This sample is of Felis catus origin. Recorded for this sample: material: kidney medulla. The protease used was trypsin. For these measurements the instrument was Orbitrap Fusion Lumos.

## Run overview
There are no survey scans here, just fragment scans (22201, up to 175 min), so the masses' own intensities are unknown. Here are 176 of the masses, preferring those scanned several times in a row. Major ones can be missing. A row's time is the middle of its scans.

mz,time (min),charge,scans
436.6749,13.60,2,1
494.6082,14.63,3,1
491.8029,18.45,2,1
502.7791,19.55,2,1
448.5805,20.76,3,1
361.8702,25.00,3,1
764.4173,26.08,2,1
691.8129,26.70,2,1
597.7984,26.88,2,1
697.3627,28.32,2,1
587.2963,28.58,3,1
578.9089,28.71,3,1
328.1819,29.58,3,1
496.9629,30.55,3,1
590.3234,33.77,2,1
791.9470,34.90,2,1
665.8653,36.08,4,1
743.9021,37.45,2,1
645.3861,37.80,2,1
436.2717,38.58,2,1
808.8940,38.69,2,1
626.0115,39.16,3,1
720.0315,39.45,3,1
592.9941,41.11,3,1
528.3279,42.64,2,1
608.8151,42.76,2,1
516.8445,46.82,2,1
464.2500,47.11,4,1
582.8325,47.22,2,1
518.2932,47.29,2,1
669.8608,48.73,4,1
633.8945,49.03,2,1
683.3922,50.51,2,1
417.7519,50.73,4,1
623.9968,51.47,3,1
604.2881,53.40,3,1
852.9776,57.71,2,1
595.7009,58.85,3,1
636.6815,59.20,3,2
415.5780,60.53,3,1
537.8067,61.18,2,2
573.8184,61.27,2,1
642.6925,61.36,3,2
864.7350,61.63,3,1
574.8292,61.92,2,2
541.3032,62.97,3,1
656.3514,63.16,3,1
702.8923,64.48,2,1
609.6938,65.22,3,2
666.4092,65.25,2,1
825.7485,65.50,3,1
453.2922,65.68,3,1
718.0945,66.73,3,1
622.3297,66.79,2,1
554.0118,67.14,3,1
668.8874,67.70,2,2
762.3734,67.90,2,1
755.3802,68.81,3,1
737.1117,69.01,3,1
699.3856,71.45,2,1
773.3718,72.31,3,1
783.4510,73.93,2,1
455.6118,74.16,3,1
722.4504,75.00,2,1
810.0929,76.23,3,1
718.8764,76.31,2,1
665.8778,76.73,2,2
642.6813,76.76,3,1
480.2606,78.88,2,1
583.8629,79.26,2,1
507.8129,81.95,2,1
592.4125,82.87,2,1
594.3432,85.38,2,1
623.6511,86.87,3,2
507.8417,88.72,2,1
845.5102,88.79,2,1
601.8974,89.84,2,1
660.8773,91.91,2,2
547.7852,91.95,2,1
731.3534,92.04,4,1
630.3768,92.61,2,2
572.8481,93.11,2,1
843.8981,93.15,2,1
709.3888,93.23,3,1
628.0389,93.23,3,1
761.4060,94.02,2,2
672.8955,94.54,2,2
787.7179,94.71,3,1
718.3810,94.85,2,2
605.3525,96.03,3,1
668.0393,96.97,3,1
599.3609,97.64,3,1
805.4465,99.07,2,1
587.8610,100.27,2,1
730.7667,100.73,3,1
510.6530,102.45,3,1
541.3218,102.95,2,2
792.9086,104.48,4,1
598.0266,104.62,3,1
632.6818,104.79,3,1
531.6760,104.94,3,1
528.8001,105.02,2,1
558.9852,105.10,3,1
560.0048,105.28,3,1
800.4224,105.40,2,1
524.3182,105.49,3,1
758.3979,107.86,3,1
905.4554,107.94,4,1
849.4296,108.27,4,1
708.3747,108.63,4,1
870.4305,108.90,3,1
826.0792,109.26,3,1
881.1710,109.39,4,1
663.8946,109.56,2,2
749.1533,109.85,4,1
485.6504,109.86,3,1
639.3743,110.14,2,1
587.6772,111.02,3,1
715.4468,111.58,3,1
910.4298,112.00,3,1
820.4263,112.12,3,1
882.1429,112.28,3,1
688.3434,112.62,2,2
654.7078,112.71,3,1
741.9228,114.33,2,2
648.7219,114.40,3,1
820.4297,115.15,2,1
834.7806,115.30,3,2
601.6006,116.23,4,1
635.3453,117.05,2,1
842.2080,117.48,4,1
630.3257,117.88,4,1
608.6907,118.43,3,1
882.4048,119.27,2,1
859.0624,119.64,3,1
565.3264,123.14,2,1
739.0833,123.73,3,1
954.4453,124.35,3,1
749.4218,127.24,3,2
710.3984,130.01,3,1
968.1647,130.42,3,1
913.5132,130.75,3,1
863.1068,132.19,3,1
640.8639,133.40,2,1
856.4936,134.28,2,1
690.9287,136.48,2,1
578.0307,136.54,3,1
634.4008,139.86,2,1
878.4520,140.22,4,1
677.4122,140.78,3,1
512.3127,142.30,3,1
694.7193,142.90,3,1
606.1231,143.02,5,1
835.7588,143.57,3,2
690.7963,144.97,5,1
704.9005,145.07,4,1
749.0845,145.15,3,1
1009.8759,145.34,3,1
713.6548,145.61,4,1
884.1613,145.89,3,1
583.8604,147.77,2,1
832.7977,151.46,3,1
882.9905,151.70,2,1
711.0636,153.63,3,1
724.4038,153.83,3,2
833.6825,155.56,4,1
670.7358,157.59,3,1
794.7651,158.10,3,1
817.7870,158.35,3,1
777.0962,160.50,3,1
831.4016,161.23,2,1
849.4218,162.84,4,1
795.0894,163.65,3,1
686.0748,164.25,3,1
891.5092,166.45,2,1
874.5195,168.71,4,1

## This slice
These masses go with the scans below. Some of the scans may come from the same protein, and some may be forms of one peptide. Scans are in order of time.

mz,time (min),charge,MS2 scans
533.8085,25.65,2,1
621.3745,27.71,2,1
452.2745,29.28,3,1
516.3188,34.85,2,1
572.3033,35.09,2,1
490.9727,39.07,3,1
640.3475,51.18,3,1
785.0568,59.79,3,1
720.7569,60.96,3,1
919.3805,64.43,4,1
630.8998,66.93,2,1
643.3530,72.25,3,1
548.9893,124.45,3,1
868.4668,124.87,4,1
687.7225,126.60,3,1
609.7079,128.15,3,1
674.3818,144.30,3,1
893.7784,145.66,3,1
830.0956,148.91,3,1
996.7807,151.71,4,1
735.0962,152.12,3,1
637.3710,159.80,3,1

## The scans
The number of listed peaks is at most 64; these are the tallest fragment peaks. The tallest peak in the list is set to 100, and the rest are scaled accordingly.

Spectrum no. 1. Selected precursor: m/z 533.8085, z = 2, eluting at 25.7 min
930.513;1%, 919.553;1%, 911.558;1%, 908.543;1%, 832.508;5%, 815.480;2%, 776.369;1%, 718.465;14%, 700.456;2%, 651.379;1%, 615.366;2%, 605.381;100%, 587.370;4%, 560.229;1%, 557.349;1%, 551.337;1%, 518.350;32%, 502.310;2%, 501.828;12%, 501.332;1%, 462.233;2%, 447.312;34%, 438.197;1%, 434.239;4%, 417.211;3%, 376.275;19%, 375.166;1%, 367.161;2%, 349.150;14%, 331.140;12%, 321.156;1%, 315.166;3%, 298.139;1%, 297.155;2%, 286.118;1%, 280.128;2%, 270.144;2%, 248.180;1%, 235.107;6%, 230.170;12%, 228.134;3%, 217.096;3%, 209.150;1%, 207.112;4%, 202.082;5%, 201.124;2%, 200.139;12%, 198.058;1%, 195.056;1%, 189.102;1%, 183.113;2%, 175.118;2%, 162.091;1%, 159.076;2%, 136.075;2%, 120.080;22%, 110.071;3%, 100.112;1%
Matched peaks:
y1 +K(+229.16)	376.28
y2 +A	447.31
y3 +A	518.35
y4 +S	605.38
y5 +I	718.47
y6 +N	832.51
b2 +FS	235.11
b3 +N	349.15
b4 +I	462.23
y4-H2O	587.37
y5-H2O	700.46
y6-NH3	815.48
b2-H2O	217.10
b3-H2O	331.14
a2	207.11
a3	321.16
a4	434.24
int(SA)	159.08
int(IS-H2O)	183.11
int(NI-CO)	200.14
int(IS)	201.12
int(SN)	202.08
int(NI)	228.13
int(SNI-H2O)	297.16
int(SNI)	315.17
imm. F	120.08
cleaved tag	230.17
Proposed sequence: FSNISAAK(+229.16) [confident]
From: T-complex protein 1 subunit delta (CCT4, A0ABI7VRY6)

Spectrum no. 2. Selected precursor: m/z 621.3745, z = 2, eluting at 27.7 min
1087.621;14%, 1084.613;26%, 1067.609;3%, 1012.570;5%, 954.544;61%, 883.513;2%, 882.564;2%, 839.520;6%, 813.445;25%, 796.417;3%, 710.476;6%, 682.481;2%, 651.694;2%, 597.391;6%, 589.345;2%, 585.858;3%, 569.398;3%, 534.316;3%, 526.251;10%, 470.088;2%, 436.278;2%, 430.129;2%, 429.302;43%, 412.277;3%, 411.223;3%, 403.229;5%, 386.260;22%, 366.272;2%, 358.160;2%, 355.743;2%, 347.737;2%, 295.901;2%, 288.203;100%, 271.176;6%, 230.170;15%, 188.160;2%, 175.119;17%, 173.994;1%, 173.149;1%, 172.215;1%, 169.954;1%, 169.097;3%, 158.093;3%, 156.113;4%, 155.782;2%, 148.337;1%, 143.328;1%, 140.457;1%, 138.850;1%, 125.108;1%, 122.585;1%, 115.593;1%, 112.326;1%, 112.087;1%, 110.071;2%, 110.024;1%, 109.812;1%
Matched peaks:
y1 +R	175.12
y2 +L	288.20
y3 +D	403.23
y7	813.45
y8^2+ +K(+229.16)	585.86
b2 +AK(+229.16)	429.30
b4 +PA	597.39
b5 +L	710.48
b5^2+	355.74
b6 +E	839.52
b7 +D	954.54
b8^2+ +L	534.32
y1-NH3	158.09
y2-NH3	271.18
y7-NH3	796.42
b2-NH3	412.28
a4	569.40
a5	682.48
int(PA)	169.10
int(LED)	358.16
int(PALE)	411.22
int(PALED)	526.25
imm. R-NH3	112.09
cleaved tag	230.17
Proposed sequence: AK(+229.16)PALEDLR [confident]
From: Apolipoprotein A-I (APOA1, A0ABI7YH13)

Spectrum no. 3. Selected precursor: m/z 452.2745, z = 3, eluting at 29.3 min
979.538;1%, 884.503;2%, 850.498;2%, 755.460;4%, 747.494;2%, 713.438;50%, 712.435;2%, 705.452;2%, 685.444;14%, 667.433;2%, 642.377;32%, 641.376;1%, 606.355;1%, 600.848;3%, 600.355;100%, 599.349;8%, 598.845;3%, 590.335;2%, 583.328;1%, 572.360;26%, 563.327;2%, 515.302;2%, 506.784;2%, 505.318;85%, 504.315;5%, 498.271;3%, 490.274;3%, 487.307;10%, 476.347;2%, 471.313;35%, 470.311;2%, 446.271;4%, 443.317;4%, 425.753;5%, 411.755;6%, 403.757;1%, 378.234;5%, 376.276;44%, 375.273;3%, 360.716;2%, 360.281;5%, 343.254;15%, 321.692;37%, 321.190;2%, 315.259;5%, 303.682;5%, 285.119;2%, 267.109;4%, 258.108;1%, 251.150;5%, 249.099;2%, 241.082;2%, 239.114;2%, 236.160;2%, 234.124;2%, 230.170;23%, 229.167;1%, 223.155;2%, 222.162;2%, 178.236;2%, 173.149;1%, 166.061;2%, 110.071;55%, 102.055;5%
Matched peaks:
y1 +K(+229.16)	376.28
y2 +E	505.32
y3 +H	642.38
y3^2+	321.69
y4 +L	755.46
y4^2+	378.23
y5 +E	884.50
y6^2+ +Q	506.78
b1 +(+229.16)-L	343.25
b2 +Q	471.31
b3 +E	600.36
b4 +L	713.44
b5 +H	850.50
b5^2+	425.75
b6 +E	979.54
b6^2+	490.27
y2-H2O	487.31
y6-NH3^2+	498.27
b3-NH3	583.33
a1	315.26
a2	443.32
a3	572.36
a4	685.44
p-H2O^3+	446.27
int(LH-CO)	223.16
int(HE-CO)	239.11
int(HE-H2O)	249.10
int(LH)	251.15
int(QE)	258.11
int(HE)	267.11
imm. E	102.06
imm. H	110.07
cleaved tag	230.17
Proposed sequence: (+229.16)-LQELHEK(+229.16) [confident]
From: Apolipoprotein A-I (APOA1, A0ABI7YH13)

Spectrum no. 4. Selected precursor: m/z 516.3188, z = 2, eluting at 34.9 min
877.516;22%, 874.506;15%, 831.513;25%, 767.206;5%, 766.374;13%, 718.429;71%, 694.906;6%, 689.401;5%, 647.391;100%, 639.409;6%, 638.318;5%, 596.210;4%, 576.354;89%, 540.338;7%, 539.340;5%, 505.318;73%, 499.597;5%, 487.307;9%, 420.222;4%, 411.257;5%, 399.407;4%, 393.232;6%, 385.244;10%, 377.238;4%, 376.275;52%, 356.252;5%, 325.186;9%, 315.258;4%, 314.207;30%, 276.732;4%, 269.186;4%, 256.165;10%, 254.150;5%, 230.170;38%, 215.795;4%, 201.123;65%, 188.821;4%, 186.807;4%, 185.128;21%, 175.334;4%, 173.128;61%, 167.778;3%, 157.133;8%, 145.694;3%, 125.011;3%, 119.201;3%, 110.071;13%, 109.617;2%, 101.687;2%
Matched peaks:
y1 +K(+229.16)	376.28
y2 +E	505.32
y3 +A	576.35
y4 +A	647.39
y5 +A	718.43
y6 +L	831.51
b2 +SI	201.12
b3 +L	314.21
b4 +A	385.24
y2-H2O	487.31
a2	173.13
int(LA-CO)	157.13
int(LA)	185.13
int(LAA)	256.17
cleaved tag	230.17
Proposed sequence: SILAAAEK(+229.16) [confident]
From: DSBA-like thioredoxin domain-containing protein (GSTK1, A0ABI7Y9V5)

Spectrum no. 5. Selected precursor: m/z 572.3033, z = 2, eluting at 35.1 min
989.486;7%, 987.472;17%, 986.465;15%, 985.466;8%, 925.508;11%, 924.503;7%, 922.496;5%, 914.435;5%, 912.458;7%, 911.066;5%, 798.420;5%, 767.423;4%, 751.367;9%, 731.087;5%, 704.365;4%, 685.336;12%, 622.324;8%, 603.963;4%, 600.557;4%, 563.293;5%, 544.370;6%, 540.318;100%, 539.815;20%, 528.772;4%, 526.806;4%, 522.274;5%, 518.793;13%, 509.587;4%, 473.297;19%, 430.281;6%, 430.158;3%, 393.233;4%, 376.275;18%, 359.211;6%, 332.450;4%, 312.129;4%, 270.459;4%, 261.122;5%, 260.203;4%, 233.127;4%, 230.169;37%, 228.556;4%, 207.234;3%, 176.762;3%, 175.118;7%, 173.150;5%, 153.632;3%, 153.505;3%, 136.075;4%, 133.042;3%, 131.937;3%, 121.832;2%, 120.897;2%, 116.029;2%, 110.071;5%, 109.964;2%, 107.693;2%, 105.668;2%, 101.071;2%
Matched peaks:
y1 +R	175.12
y5	622.32
y6 +E	751.37
b1 +(+229.16)-Y	393.23
b2 +E	522.27
b3 +Y	685.34
b4 +L	798.42
b5 +N	912.46
p-H2O^2+	563.29
imm. Y	136.08
cleaved tag	230.17
Proposed sequence: (+229.16)-YEYLNGR [fairly confident]
From: Plasminogen (PLG, A0ABI7ZLQ3)

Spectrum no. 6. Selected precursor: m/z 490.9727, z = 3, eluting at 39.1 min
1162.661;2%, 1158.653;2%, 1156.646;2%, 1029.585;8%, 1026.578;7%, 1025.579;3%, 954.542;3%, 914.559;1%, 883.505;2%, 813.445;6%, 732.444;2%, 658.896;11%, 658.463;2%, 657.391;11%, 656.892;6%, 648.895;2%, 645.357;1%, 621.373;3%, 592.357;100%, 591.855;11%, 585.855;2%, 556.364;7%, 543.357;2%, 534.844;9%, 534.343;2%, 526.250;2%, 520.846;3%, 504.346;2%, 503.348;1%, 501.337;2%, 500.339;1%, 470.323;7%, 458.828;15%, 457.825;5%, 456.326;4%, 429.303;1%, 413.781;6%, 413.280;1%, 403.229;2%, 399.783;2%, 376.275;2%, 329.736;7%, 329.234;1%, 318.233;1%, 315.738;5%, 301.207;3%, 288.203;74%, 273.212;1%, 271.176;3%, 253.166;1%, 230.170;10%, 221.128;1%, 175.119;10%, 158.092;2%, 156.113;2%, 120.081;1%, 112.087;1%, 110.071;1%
Against scan 2, the neutral mass is about 229.16 Da heavier. Shared peaks include scan 2's y1, y2, y3, y7 and y8^2+. Shifted by that mass, divided by the ion's charge: that scan's b2 to 658.46, b5^2+ to 470.32, b8^2+ to 648.90.
Matched peaks:
y1 +R	175.12
y2 +L	288.20
y3 +D	403.23
y5 +LE	645.36
y7 +PA	813.45
y8^2+ +K(+229.16)	585.86
b1 +(+229.16)-A	301.21
b2 +K(+229.16)	658.46
b2^2+	329.74
b4^2+ +PA	413.78
b5^2+ +L	470.32
b6^2+ +E	534.84
b7^2+ +D	592.36
b8^2+ +L	648.90
y1-NH3	158.09
y2-NH3	271.18
a1	273.21
int(PALED)	526.25
imm. R-NH3	112.09
cleaved tag	230.17
Proposed sequence: (+229.16)-AK(+229.16)PALEDLR [confident]
From: Apolipoprotein A-I (APOA1, A0ABI7YH13)

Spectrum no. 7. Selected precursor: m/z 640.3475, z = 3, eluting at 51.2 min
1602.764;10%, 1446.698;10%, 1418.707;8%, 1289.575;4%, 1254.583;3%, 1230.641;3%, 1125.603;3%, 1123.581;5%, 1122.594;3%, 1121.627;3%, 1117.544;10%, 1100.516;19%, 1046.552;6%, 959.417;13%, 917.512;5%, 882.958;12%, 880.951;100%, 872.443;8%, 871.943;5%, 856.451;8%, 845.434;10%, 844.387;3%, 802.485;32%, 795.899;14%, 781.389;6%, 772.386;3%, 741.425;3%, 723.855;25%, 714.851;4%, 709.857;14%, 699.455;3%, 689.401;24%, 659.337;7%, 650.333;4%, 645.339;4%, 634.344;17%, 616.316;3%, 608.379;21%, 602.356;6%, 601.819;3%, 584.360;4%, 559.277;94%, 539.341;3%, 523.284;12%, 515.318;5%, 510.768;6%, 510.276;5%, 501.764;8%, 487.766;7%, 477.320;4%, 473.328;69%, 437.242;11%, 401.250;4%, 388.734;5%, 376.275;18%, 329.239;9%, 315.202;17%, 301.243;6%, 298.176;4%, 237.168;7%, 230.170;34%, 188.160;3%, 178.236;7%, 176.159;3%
Matched peaks:
y1 +K(+229.16)	376.28
y2 +P	473.33
y2^2+	237.17
y4 +SE	689.40
y5 +I	802.49
y6 +D	917.51
y7 +E	1046.55
y11^2+	795.90
b1 +(+229.16)-V	329.24
b2 +W	515.32
b3 +S	602.36
b5^2+ +RD	437.24
b6^2+ +E	501.76
b7 +D	1117.54
b7^2+	559.28
b8 +I	1230.64
b9^2+ +S	659.34
b10 +E	1446.70
b10^2+	723.86
b11^2+ +P	772.39
y3-H2O	584.36
b4-NH3	741.43
b5-NH3	856.45
b7-NH3	1100.52
b9-H2O^2+	650.33
b10-H2O^2+	714.85
a1	301.24
a10	1418.71
p-H2O^3+	634.34
cleaved tag	230.17
Proposed sequence: (+229.16)-VWSRDEDISEPK(+229.16) [confident]
From: DSBA-like thioredoxin domain-containing protein (GSTK1, A0ABI7Y9V5)

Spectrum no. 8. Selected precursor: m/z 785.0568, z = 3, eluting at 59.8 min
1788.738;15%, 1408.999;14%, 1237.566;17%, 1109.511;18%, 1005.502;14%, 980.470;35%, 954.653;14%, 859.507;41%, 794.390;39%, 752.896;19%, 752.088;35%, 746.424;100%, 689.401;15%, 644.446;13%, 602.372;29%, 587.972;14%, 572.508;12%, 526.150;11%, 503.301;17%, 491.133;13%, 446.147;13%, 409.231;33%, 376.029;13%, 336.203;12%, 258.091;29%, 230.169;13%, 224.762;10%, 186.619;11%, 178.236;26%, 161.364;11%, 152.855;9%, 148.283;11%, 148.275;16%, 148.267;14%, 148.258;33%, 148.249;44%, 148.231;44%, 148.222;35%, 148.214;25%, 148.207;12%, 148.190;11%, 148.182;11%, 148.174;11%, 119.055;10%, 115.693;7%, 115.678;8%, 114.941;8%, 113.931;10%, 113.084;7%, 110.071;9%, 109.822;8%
Matched peaks:
y3 +PHR	409.23
y7	794.39
y8 +W	980.47
y9 +E	1109.51
y10 +Q	1237.57
b3 +(+229.16)-ATT	503.30
b4 +V	602.37
b5 +S	689.40
b6 +G	746.42
b7 +I	859.51
imm. H	110.07
cleaved tag	230.17
Proposed sequence: (+229.16)-ATTVSGIPC(+57.02)QEWGAQEPHR [confident]
From: Plasminogen (PLG, A0ABI7ZLQ3)

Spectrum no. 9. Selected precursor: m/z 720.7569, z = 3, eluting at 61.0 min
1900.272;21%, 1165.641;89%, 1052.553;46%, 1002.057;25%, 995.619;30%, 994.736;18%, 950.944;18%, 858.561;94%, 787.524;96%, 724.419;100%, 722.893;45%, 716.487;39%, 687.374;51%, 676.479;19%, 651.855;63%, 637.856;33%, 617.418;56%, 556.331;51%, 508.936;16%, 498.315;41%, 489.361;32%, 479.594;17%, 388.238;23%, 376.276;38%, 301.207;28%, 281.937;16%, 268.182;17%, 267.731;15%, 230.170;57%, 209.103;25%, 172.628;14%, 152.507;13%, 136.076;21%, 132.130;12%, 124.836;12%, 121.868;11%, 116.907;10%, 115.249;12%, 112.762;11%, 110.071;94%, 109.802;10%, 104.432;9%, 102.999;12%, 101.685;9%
Matched peaks:
y1 +K(+229.16)	376.28
y2 +L	489.36
y3 +Q	617.42
y4 +V	716.49
y5 +A	787.52
y6 +A	858.56
y7 +H	995.62
y7^2+	498.32
b1 +(+229.16)-A	301.21
b2 +S	388.24
b4 +PA	556.33
b6 +PA	724.42
b10	1052.55
b11 +L	1165.64
b12^2+ +H	651.86
b13^2+ +A	687.37
b14^2+ +A	722.89
int(HA)	209.10
imm. H	110.07
cleaved tag	230.17
Proposed sequence: (+229.16)-ASPAPAPSSGLHAAVQLK(+229.16) [confident]
From: KIAA1522 (KIAA1522, A0ABI8AMS8)

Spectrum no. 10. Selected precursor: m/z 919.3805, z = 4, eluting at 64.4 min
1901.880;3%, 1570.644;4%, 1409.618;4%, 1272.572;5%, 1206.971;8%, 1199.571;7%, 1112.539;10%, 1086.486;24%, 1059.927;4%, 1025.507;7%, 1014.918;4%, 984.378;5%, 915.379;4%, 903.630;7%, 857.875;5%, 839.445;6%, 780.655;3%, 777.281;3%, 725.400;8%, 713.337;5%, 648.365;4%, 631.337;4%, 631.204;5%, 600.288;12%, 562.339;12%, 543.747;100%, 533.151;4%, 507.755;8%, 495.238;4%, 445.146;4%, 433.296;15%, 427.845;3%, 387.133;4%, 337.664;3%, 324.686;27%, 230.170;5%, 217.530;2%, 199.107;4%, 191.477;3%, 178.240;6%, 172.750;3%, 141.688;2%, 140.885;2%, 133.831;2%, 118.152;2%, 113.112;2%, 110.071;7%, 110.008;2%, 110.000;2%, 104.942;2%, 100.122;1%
Matched peaks:
y2 +GK(+229.16)	433.30
y3 +E	562.34
y4 +Y	725.40
y5 +N	839.45
y7 +GE	1025.51
y8 +S	1112.54
y9 +C(+57.02)	1272.57
y10 +H	1409.62
b3 +(+229.16)-RFD	648.37
b3^2+	324.69
b6 +YC(+57.02)D	1086.49
b6^2+	543.75
b7 +I	1199.57
b7^2+	600.29
b9^2+ +PE	713.34
b11^2+ +C(+57.02)E	857.88
b12^2+ +D	915.38
b14^2+ +EC(+57.02)	1059.93
b3-NH3	631.34
int(PEC(+57.02))	387.13
int(PEC(+57.02)ED)	631.20
imm. H	110.07
cleaved tag	230.17
Proposed sequence: (+229.16)-RFDYC(+57.02)DIPEC(+57.02)EDEC(+57.02)M(+15.99)HC(+57.02)SGENYEGK(+229.16) [confident]
From: Plasminogen (PLG, A0ABI7ZLQ3)

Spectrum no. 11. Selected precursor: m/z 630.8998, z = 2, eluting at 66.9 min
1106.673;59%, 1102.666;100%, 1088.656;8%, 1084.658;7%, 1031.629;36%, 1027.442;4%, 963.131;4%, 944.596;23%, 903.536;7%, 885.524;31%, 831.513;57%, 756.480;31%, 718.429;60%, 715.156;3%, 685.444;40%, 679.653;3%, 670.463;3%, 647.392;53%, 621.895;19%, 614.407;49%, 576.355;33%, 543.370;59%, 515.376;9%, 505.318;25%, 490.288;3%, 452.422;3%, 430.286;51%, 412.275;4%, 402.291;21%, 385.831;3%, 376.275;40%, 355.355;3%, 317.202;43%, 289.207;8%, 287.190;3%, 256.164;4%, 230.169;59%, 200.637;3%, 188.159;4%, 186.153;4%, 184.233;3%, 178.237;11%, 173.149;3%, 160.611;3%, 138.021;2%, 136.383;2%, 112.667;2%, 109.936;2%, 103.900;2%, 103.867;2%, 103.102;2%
Relative to scan 4, the neutral mass is about 229.16 Da heavier. Shared peaks include that scan's y1, y2, y3, y4, y5 and y6. Moved by the same mass: that scan's b2 to 430.29, b3 to 543.37, b4 to 614.41.
Matched peaks:
y1 +K(+229.16)	376.28
y2 +E	505.32
y3 +A	576.36
y4 +A	647.39
y5 +A	718.43
y6 +L	831.51
y7 +I	944.60
b1 +(+229.16)-S	317.20
b2 +I	430.29
b3 +L	543.37
b4 +A	614.41
b5 +A	685.44
b6 +A	756.48
b7 +E	885.52
b2-H2O	412.28
a1	289.21
a2	402.29
a3	515.38
p-H2O^2+	621.90
int(LAA)	256.16
cleaved tag	230.17
Proposed sequence: (+229.16)-SILAAAEK(+229.16) [confident]
From: DSBA-like thioredoxin domain-containing protein (GSTK1, A0ABI7Y9V5)

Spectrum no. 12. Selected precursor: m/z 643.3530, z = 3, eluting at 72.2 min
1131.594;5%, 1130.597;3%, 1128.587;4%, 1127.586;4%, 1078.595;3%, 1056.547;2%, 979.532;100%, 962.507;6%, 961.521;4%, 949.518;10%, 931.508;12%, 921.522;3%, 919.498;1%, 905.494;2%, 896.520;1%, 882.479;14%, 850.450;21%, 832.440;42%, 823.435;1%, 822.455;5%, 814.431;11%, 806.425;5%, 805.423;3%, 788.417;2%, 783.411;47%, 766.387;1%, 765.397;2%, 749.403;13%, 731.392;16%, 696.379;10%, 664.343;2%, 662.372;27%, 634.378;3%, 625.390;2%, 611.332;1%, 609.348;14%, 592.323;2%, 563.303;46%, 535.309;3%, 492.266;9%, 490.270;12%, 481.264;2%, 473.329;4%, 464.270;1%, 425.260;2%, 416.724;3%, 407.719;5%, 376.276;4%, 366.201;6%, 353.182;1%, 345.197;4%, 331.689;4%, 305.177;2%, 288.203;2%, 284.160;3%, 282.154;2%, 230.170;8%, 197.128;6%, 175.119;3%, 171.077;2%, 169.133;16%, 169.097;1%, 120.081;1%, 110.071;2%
Matched peaks:
y1 +R	175.12
y2 +L	288.20
y3 +H	425.26
y5 +PS	609.35
y5^2+	305.18
y6 +S	696.38
y7 +S	783.41
y8 +V	882.48
y9 +P	979.53
y9^2+	490.27
y10 +V	1078.60
b1 +(+229.16)-D	345.20
b2 +F	492.27
b3 +A	563.30
b4 +V	662.37
b5 +S	749.40
b6 +T	850.45
b7 +V	949.52
y5-NH3	592.32
y7-H2O	765.40
y7-NH3	766.39
y9-H2O	961.52
y9-NH3	962.51
y9-H2O^2+	481.26
b5-H2O	731.39
b6-H2O	832.44
b7-H2O	931.51
a2	464.27
a3	535.31
a4	634.38
a6	822.46
a7	921.52
int(VP-CO)	169.13
int(VP)	197.13
int(PVS)	284.16
imm. H	110.07
imm. F	120.08
cleaved tag	230.17
Proposed sequence: (+229.16)-DFAVSTVPVSSPSHLR [confident]
From: DDAH family member 2, ADMA-independent (DDAH2, A0ABI7Y225)

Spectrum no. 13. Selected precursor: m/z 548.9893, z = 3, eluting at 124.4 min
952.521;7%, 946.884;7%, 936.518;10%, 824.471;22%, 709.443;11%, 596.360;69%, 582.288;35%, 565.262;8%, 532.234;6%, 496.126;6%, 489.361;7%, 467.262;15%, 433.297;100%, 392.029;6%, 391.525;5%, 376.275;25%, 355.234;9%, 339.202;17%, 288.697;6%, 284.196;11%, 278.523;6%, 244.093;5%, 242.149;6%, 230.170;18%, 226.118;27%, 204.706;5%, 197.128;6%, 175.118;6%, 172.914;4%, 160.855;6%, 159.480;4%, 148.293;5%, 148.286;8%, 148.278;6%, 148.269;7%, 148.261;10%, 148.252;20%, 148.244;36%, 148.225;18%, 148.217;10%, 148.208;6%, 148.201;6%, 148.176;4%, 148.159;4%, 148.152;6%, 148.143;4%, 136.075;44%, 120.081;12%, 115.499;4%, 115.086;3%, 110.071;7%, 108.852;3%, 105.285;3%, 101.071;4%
Matched peaks:
y1 +K(+229.16)	376.28
y2 +G	433.30
y3 +Y	596.36
y4 +L	709.44
y5 +D	824.47
y6 +Q	952.52
b3 +LGL	284.20
b4 +A	355.23
b9	936.52
int(PQ)	226.12
int(QI)	242.15
int(QD)	244.09
int(PQI)	339.20
int(PQIQ)	467.26
int(PQIQD)	582.29
imm. Q	101.07
imm. Y	136.08
cleaved tag	230.17
Proposed sequence: LGLAPQIQDLYGK(+229.16) [confident]
From: IQ motif containing GTPase activating protein 1 (IQGAP1, A0ABI7Y4J9)

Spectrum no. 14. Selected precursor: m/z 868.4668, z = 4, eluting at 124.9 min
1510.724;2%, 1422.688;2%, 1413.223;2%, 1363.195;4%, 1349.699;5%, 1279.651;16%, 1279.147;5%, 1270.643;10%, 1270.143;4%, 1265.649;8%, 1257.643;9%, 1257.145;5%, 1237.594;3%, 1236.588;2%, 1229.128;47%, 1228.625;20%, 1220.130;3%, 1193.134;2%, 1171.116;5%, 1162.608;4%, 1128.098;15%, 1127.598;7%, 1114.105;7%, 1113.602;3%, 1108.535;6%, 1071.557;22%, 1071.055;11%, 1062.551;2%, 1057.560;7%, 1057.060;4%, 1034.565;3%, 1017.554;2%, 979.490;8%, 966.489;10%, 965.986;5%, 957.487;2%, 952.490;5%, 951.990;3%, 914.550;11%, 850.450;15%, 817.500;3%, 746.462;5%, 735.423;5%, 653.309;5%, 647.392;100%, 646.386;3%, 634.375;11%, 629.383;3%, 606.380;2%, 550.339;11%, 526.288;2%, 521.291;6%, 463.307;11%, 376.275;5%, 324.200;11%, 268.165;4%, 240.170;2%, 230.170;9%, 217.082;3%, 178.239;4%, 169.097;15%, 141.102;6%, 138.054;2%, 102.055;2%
Matched peaks:
y1 +K(+229.16)	376.28
y2 +S	463.31
y3 +S	550.34
y4 +P	647.39
y4^2+	324.20
y5 +V	746.46
y6 +A	817.50
y7 +P	914.55
b3 +(+229.16)-GSF	521.29
b4 +I	634.38
b5 +T	735.42
b6 +D	850.45
b7 +E	979.49
b8 +E	1108.54
b9 +Q	1236.59
b11 +SV	1422.69
b16^2+	965.99
b18^2+ +PL	1071.06
b19^2+ +L	1127.60
b20^2+ +S	1171.12
b21^2+ +D	1228.63
b22^2+ +T	1279.15
b24^2+ +PA	1363.20
y4-H2O	629.38
y9-NH3	1113.60
b18-NH3^2+	1062.55
b20-NH3^2+	1162.61
b22-H2O^2+	1270.14
b22-NH3^2+	1270.64
a4	606.38
int(PA-CO)	141.10
int(PA)	169.10
int(TD)	217.08
int(PAV)	268.17
int(PLLSD)	526.29
imm. E	102.06
cleaved tag	230.17
b16^2+ M+1	966.49
b18^2+ M+1	1071.56
b19^2+ M+1	1128.10
b21^2+ M+1	1229.13
b9 M+1	1237.59
Proposed sequence: (+229.16)-GSFITDEEQSVSPRPAPLLSDTPAVPSSK(+229.16) [confident]
From: Alpha-methylacyl-CoA racemase (SLC45A2, A0ABI7Y157)

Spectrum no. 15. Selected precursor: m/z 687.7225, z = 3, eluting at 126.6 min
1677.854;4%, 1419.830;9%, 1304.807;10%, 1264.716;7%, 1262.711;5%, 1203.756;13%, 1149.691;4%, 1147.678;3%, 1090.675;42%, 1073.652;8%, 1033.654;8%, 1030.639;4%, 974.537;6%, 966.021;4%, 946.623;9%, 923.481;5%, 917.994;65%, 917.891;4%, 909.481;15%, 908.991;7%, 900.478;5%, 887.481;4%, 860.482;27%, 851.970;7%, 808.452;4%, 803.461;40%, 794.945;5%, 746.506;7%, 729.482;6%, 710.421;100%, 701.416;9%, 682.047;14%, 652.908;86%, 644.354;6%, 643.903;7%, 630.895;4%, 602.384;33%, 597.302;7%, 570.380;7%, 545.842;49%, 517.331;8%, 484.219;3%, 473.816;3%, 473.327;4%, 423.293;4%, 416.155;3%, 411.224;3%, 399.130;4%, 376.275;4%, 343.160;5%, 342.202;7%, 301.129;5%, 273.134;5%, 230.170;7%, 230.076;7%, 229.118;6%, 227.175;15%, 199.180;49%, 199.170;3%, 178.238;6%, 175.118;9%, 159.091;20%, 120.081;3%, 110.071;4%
Matched peaks:
y1 +R	175.12
y4 +TK(+229.16)L	746.51
y5^2+ +V	423.29
y6 +T	946.62
y6^2+	473.82
y7 +S	1033.65
y7^2+	517.33
y8 +G	1090.68
y8^2+	545.84
y9 +L	1203.76
y9^2+	602.38
y10 +T	1304.81
y10^2+	652.91
y11 +D	1419.83
y11^2+	710.42
y12^2+ +W	803.46
y13^2+ +N	860.48
y14^2+ +D	917.99
y15^2+ +L	974.54
b2 +LL	227.18
b3 +D	342.20
b14^2+	887.48
y4-NH3	729.48
y8-NH3	1073.65
y10-H2O^2+	643.90
y11-H2O^2+	701.42
y12-NH3^2+	794.95
y13-NH3^2+	851.97
y14-H2O^2+	908.99
y14-NH3^2+	909.48
y15-NH3^2+	966.02
a2	199.18
p-NH3^3+	682.05
int(LD)	229.12
int(DN)	230.08
int(NW-CO)	273.13
int(NW)	301.13
int(LDN)	343.16
int(DNW)	416.16
imm. W	159.09
cleaved tag	230.17
Proposed sequence: LLDNWDTLGSTVTK(+229.16)LR [confident]
From: Apolipoprotein A-I (APOA1, A0ABI7YH13)

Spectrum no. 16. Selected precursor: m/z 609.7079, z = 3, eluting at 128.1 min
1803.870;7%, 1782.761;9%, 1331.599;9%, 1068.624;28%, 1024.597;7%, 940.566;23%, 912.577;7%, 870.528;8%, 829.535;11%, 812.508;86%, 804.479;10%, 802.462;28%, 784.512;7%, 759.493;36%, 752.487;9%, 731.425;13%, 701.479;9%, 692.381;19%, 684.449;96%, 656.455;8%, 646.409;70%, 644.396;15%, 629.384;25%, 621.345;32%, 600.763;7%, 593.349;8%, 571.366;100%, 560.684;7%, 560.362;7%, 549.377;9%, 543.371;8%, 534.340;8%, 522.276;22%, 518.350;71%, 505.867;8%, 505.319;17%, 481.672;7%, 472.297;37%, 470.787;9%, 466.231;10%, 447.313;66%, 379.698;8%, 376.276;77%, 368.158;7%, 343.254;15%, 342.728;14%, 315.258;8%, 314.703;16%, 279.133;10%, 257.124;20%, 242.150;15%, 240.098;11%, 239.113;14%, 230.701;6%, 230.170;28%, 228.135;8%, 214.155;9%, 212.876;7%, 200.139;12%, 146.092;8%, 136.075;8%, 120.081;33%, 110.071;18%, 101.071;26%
Matched peaks:
y1 +K(+229.16)	376.28
y2 +A	447.31
y3 +A	518.35
y4 +Q	646.41
y5 +L	759.49
b1 +(+229.16)-L	343.25
b2 +E	472.30
b3 +V	571.37
b4 +L	684.45
b5 +Q	812.51
b6 +Q	940.57
b7 +Q	1068.62
y4-NH3	629.38
y6-NH3	870.53
a1	315.26
a3	543.37
a4	656.46
a5	784.51
a6	912.58
int(LQ-CO)	214.16
int(LQ)	242.15
int(QQ)	257.12
imm. Q	101.07
cleaved tag	230.17
Proposed sequence: (+229.16)-LEVLQQQLQAAK(+229.16) [confident]
From: Nuclear mitotic apparatus protein 1 N-terminal hook domain-containing protein (NUMA1, A0ABI8A9V2)

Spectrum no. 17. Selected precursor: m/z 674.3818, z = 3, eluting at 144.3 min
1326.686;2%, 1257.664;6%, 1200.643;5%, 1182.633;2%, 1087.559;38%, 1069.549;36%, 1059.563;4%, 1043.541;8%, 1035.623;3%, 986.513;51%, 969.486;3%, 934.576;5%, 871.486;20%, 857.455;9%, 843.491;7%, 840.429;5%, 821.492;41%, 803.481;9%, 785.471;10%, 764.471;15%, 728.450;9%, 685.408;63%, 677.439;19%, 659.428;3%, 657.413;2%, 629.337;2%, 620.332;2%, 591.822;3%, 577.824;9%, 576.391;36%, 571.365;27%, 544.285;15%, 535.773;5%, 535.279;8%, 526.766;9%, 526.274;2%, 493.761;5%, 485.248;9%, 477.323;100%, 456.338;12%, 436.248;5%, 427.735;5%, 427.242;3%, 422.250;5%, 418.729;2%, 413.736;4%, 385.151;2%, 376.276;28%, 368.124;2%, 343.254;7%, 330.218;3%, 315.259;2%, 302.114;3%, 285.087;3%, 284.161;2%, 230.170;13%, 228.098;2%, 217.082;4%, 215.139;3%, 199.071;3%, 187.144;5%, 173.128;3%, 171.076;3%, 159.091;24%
Matched peaks:
y1 +K(+229.16)	376.28
y2 +T	477.32
y3 +V	576.39
y4 +T	677.44
y5 +S	764.47
y6 +G	821.49
y7 +L	934.58
y8 +T	1035.62
b1 +(+229.16)-L	343.25
b2 +L	456.34
b3 +D	571.37
b4 +N	685.41
b5 +W	871.49
b6 +D	986.51
b7 +T	1087.56
b8 +L	1200.64
b9 +G	1257.66
y4-H2O	659.43
y4-H2O^2+	330.22
y6-H2O	803.48
b6-NH3	969.49
b7-H2O	1069.55
b8-H2O	1182.63
b10-H2O	1326.69
a1	315.26
a4	657.41
a5	843.49
a7	1059.56
int(TL-CO)	187.14
int(DT-H2O)	199.07
int(TL)	215.14
int(DT)	217.08
int(WD)	302.11
imm. W	159.09
cleaved tag	230.17
Proposed sequence: (+229.16)-LLDNWDTLGSTVTK(+229.16) [confident]
From: Apolipoprotein A-I (APOA1, A0ABI7YH13)

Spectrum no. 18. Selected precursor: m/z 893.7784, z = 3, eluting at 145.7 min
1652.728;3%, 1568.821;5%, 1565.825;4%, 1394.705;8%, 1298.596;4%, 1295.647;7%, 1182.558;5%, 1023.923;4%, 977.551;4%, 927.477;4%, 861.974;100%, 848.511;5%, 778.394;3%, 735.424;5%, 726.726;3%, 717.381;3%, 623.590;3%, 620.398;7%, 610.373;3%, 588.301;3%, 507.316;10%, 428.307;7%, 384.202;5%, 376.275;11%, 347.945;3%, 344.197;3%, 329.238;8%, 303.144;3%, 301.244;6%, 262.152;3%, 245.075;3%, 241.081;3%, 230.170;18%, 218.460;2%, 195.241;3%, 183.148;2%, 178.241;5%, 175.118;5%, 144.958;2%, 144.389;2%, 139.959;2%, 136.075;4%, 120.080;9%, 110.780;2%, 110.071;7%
Matched peaks:
y1 +K(+229.16)	376.28
y2 +M	507.32
y3 +L	620.40
y4 +D	735.42
y5 +L	848.51
y6 +E	977.55
b3 +FVH	384.20
b5 +LL	610.37
b11	1298.60
imm. H	110.07
imm. F	120.08
cleaved tag	230.17
Proposed sequence: FVHLLDQSDQDFQEELDLMK(+229.16) [fairly confident]
From: IQ motif containing GTPase activating protein 1 (IQGAP1, A0ABI7Y4J9)

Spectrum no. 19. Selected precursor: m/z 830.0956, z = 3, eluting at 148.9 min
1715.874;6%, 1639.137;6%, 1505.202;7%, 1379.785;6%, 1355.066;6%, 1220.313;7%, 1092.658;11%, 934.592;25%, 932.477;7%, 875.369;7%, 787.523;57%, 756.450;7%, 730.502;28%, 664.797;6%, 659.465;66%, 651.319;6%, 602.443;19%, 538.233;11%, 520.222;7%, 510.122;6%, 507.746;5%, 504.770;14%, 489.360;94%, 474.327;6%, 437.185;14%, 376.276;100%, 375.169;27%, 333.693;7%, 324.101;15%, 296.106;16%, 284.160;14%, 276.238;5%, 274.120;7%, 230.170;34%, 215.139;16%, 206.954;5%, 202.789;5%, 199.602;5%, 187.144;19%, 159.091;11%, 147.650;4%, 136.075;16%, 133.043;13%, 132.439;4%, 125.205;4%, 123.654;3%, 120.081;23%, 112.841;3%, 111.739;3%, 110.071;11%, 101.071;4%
Matched peaks:
y1 +K(+229.16)	376.28
y2 +L	489.36
y3 +L	602.44
y4 +G	659.47
y5 +A	730.50
y6 +G	787.52
y7 +F	934.59
y9 +GT	1092.66
b2 +TL	215.14
b3 +C(+57.02)	375.17
b4 +Y	538.23
b5 +I	651.32
b4-H2O	520.22
a2	187.14
int(LC(+57.02))	274.12
int(C(+57.02)Y-CO)	296.11
int(C(+57.02)Y)	324.10
int(LC(+57.02)Y)	437.19
imm. Q	101.07
imm. F	120.08
imm. C(cam)	133.04
imm. Y	136.08
imm. W	159.09
cleaved tag	230.17
Proposed sequence: TLC(+57.02)YITGWGDTQGTFGAGLLK(+229.16) [confident]
From: Plasminogen (PLG, A0ABI7ZLQ3)

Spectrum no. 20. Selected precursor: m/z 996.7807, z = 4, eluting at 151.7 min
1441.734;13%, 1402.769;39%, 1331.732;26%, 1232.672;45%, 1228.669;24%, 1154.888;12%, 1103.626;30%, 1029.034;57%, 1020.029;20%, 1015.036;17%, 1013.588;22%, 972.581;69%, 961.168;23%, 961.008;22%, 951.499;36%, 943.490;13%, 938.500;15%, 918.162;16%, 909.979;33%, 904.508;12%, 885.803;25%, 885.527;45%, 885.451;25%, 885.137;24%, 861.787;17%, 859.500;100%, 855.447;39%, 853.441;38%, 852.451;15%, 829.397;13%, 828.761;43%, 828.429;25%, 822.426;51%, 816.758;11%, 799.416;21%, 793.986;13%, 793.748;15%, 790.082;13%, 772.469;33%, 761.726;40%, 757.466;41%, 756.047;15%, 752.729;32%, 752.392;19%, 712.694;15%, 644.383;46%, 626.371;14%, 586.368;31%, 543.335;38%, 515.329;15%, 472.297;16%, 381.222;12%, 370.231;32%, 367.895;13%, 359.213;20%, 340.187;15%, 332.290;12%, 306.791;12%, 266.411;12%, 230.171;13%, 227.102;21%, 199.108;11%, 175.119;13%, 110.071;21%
Matched peaks:
y1 +R	175.12
y4 +LIN	515.33
y5 +A	586.37
y7 +SV	772.47
y8 +S	859.50
y9 +L	972.58
y10 +M	1103.63
y11 +E	1232.67
y12 +V	1331.73
y13 +A	1402.77
b1 +(+229.16)-E	359.21
b2 +L	472.30
b3 +A	543.34
b4 +T	644.38
b5 +L	757.47
b6 +Q	885.53
b7 +Q	1013.59
b9 +QS	1228.67
b13^2+	853.44
b14^2+ +L	909.98
b16^2+ +TH	1029.03
b18^3+ +PE	761.73
b19^3+ +L	799.42
b20^3+ +S	828.43
b22^3+ +VA	885.14
b23^3+ +V	918.16
b24^3+ +E	961.17
b4-H2O	626.37
b15-H2O^2+	951.50
b16-H2O^2+	1020.03
int(PE-CO)	199.11
int(PE)	227.10
int(PEL)	340.19
imm. H	110.07
cleaved tag	230.17
b20^3+ M+1	828.76
Proposed sequence: (+229.16)-ELATLQQQSPEHNLTHPELSVAVEMLSSVALINR [confident]
From: IQ motif containing GTPase activating protein 1 (IQGAP1, A0ABI7Y4J9)

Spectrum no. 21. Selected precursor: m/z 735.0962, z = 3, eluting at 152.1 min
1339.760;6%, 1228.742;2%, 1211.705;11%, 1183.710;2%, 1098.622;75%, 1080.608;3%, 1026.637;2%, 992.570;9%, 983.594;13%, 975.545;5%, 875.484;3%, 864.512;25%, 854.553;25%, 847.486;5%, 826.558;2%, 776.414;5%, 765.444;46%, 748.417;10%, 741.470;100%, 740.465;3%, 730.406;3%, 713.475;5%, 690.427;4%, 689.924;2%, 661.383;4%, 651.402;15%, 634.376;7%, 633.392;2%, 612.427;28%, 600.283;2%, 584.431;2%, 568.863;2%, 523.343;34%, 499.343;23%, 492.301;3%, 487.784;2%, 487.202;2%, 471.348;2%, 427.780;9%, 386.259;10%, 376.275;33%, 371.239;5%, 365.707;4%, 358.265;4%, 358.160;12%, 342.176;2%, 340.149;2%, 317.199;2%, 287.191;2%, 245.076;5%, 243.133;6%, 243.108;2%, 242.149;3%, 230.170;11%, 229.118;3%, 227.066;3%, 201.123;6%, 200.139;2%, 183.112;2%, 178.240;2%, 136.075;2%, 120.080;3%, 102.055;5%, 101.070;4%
Matched peaks:
y1 +K(+229.16)	376.28
y2 +F	523.34
y3 +Q	651.40
y4 +N	765.44
y5 +V	864.51
y6 +Q	992.57
b1 +(+229.16)-G	287.19
b2 +V	386.26
b3 +L	499.34
b4 +L	612.43
b5 +E	741.47
b6 +I	854.55
b7 +E	983.59
b8 +D	1098.62
b9 +L	1211.71
b10 +Q	1339.76
y3-H2O	633.39
y3-NH3	634.38
y4-NH3	748.42
y5-NH3	847.49
y6-NH3	975.55
b8-H2O	1080.61
a2	358.27
a3	471.35
a4	584.43
a5	713.48
a6	826.56
a9	1183.71
int(DL-CO)	201.12
int(ED-H2O)	227.07
int(DL)	229.12
int(LQ)	242.15
int(NQ)	243.11
int(LE)	243.13
int(ED)	245.08
int(IED-H2O)	340.15
int(QVN)	342.18
int(IED)	358.16
int(EIED)	487.20
imm. Q	101.07
imm. E	102.06
imm. F	120.08
cleaved tag	230.17
Proposed sequence: (+229.16)-GVLLEIEDLQVNQFK(+229.16) [confident]
From: IQ motif containing GTPase activating protein 1 (IQGAP1, A0ABI7Y4J9)

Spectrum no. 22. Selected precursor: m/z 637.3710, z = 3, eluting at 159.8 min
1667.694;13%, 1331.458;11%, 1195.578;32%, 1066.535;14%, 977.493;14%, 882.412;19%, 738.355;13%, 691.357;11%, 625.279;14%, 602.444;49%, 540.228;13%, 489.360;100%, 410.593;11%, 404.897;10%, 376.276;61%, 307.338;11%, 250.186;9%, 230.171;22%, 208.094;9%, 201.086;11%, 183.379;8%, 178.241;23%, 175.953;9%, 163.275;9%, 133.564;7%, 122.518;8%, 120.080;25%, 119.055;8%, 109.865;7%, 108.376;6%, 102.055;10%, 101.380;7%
Matched peaks:
y1 +K(+229.16)	376.28
y2 +L	489.36
y3 +L	602.44
b6	625.28
b7 +I	738.36
b9 +GS	882.41
b11 +LA	1066.54
b12 +E	1195.58
b10-H2O	977.49
int(AE)	201.09
imm. E	102.06
cleaved tag	230.17
Proposed sequence: DGALHMIGSLAEILLK(+229.16) [confident]
From: Importin N-terminal domain-containing protein (IPO7, A0ABI7Y290)

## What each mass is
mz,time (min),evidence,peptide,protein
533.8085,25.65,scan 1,FSNISAAK(+229.16),CCT4
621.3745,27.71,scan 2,AK(+229.16)PALEDLR,APOA1
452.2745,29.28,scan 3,(+229.16)-LQELHEK(+229.16),APOA1
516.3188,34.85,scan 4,SILAAAEK(+229.16),GSTK1
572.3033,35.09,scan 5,(+229.16)-YEYLNGR,PLG
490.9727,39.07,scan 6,(+229.16)-AK(+229.16)PALEDLR,APOA1
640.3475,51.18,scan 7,(+229.16)-VWSRDEDISEPK(+229.16),GSTK1
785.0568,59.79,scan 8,(+229.16)-ATTVSGIPC(+57.02)QEWGAQEPHR,PLG
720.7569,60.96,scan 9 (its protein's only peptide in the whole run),(+229.16)-ASPAPAPSSGLHAAVQLK(+229.16),KIAA1522 (A0ABI8AMS8) (rests on one peptide)
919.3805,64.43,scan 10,(+229.16)-RFDYC(+57.02)DIPEC(+57.02)EDEC(+57.02)M(+15.99)HC(+57.02)SGENYEGK(+229.16),PLG
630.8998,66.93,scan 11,(+229.16)-SILAAAEK(+229.16),GSTK1
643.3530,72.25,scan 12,(+229.16)-DFAVSTVPVSSPSHLR,DDAH2
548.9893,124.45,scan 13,LGLAPQIQDLYGK(+229.16),IQGAP1
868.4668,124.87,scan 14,(+229.16)-GSFITDEEQSVSPRPAPLLSDTPAVPSSK(+229.16),SLC45A2
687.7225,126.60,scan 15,LLDNWDTLGSTVTK(+229.16)LR,APOA1
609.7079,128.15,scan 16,(+229.16)-LEVLQQQLQAAK(+229.16),NUMA1
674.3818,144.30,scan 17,(+229.16)-LLDNWDTLGSTVTK(+229.16),APOA1
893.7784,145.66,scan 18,FVHLLDQSDQDFQEELDLMK(+229.16),IQGAP1
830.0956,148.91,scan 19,TLC(+57.02)YITGWGDTQGTFGAGLLK(+229.16),PLG
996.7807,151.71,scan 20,(+229.16)-ELATLQQQSPEHNLTHPELSVAVEMLSSVALINR,IQGAP1
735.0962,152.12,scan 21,(+229.16)-GVLLEIEDLQVNQFK(+229.16),IQGAP1
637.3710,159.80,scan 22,DGALHMIGSLAEILLK(+229.16),IPO7

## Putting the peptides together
- Scans 2, 3, 6, 15 and 17: 4 peptides of Apolipoprotein A-I (APOA1, A0ABI7YH13). These scans cover residues 119-134, 207-213 and 280-288 of its 316 residues.
- Scans 4, 7 and 11: 2 peptides of DSBA-like thioredoxin domain-containing protein (GSTK1, A0ABI7Y9V5). These scans cover residues 125-144 of its 437 residues.
- Scans 5, 8, 10 and 19: 4 peptides of Plasminogen (PLG, A0ABI7ZLQ3). These scans cover residues 172-196, 496-514, 699-719 and 734-740 of its 812 residues.
- Scans 13, 18, 20 and 21: 4 peptides of IQ motif containing GTPase activating protein 1 (IQGAP1, A0ABI7Y4J9). These scans cover residues 162-174, 432-465, 872-891 and 1572-1586 of its 1657 residues.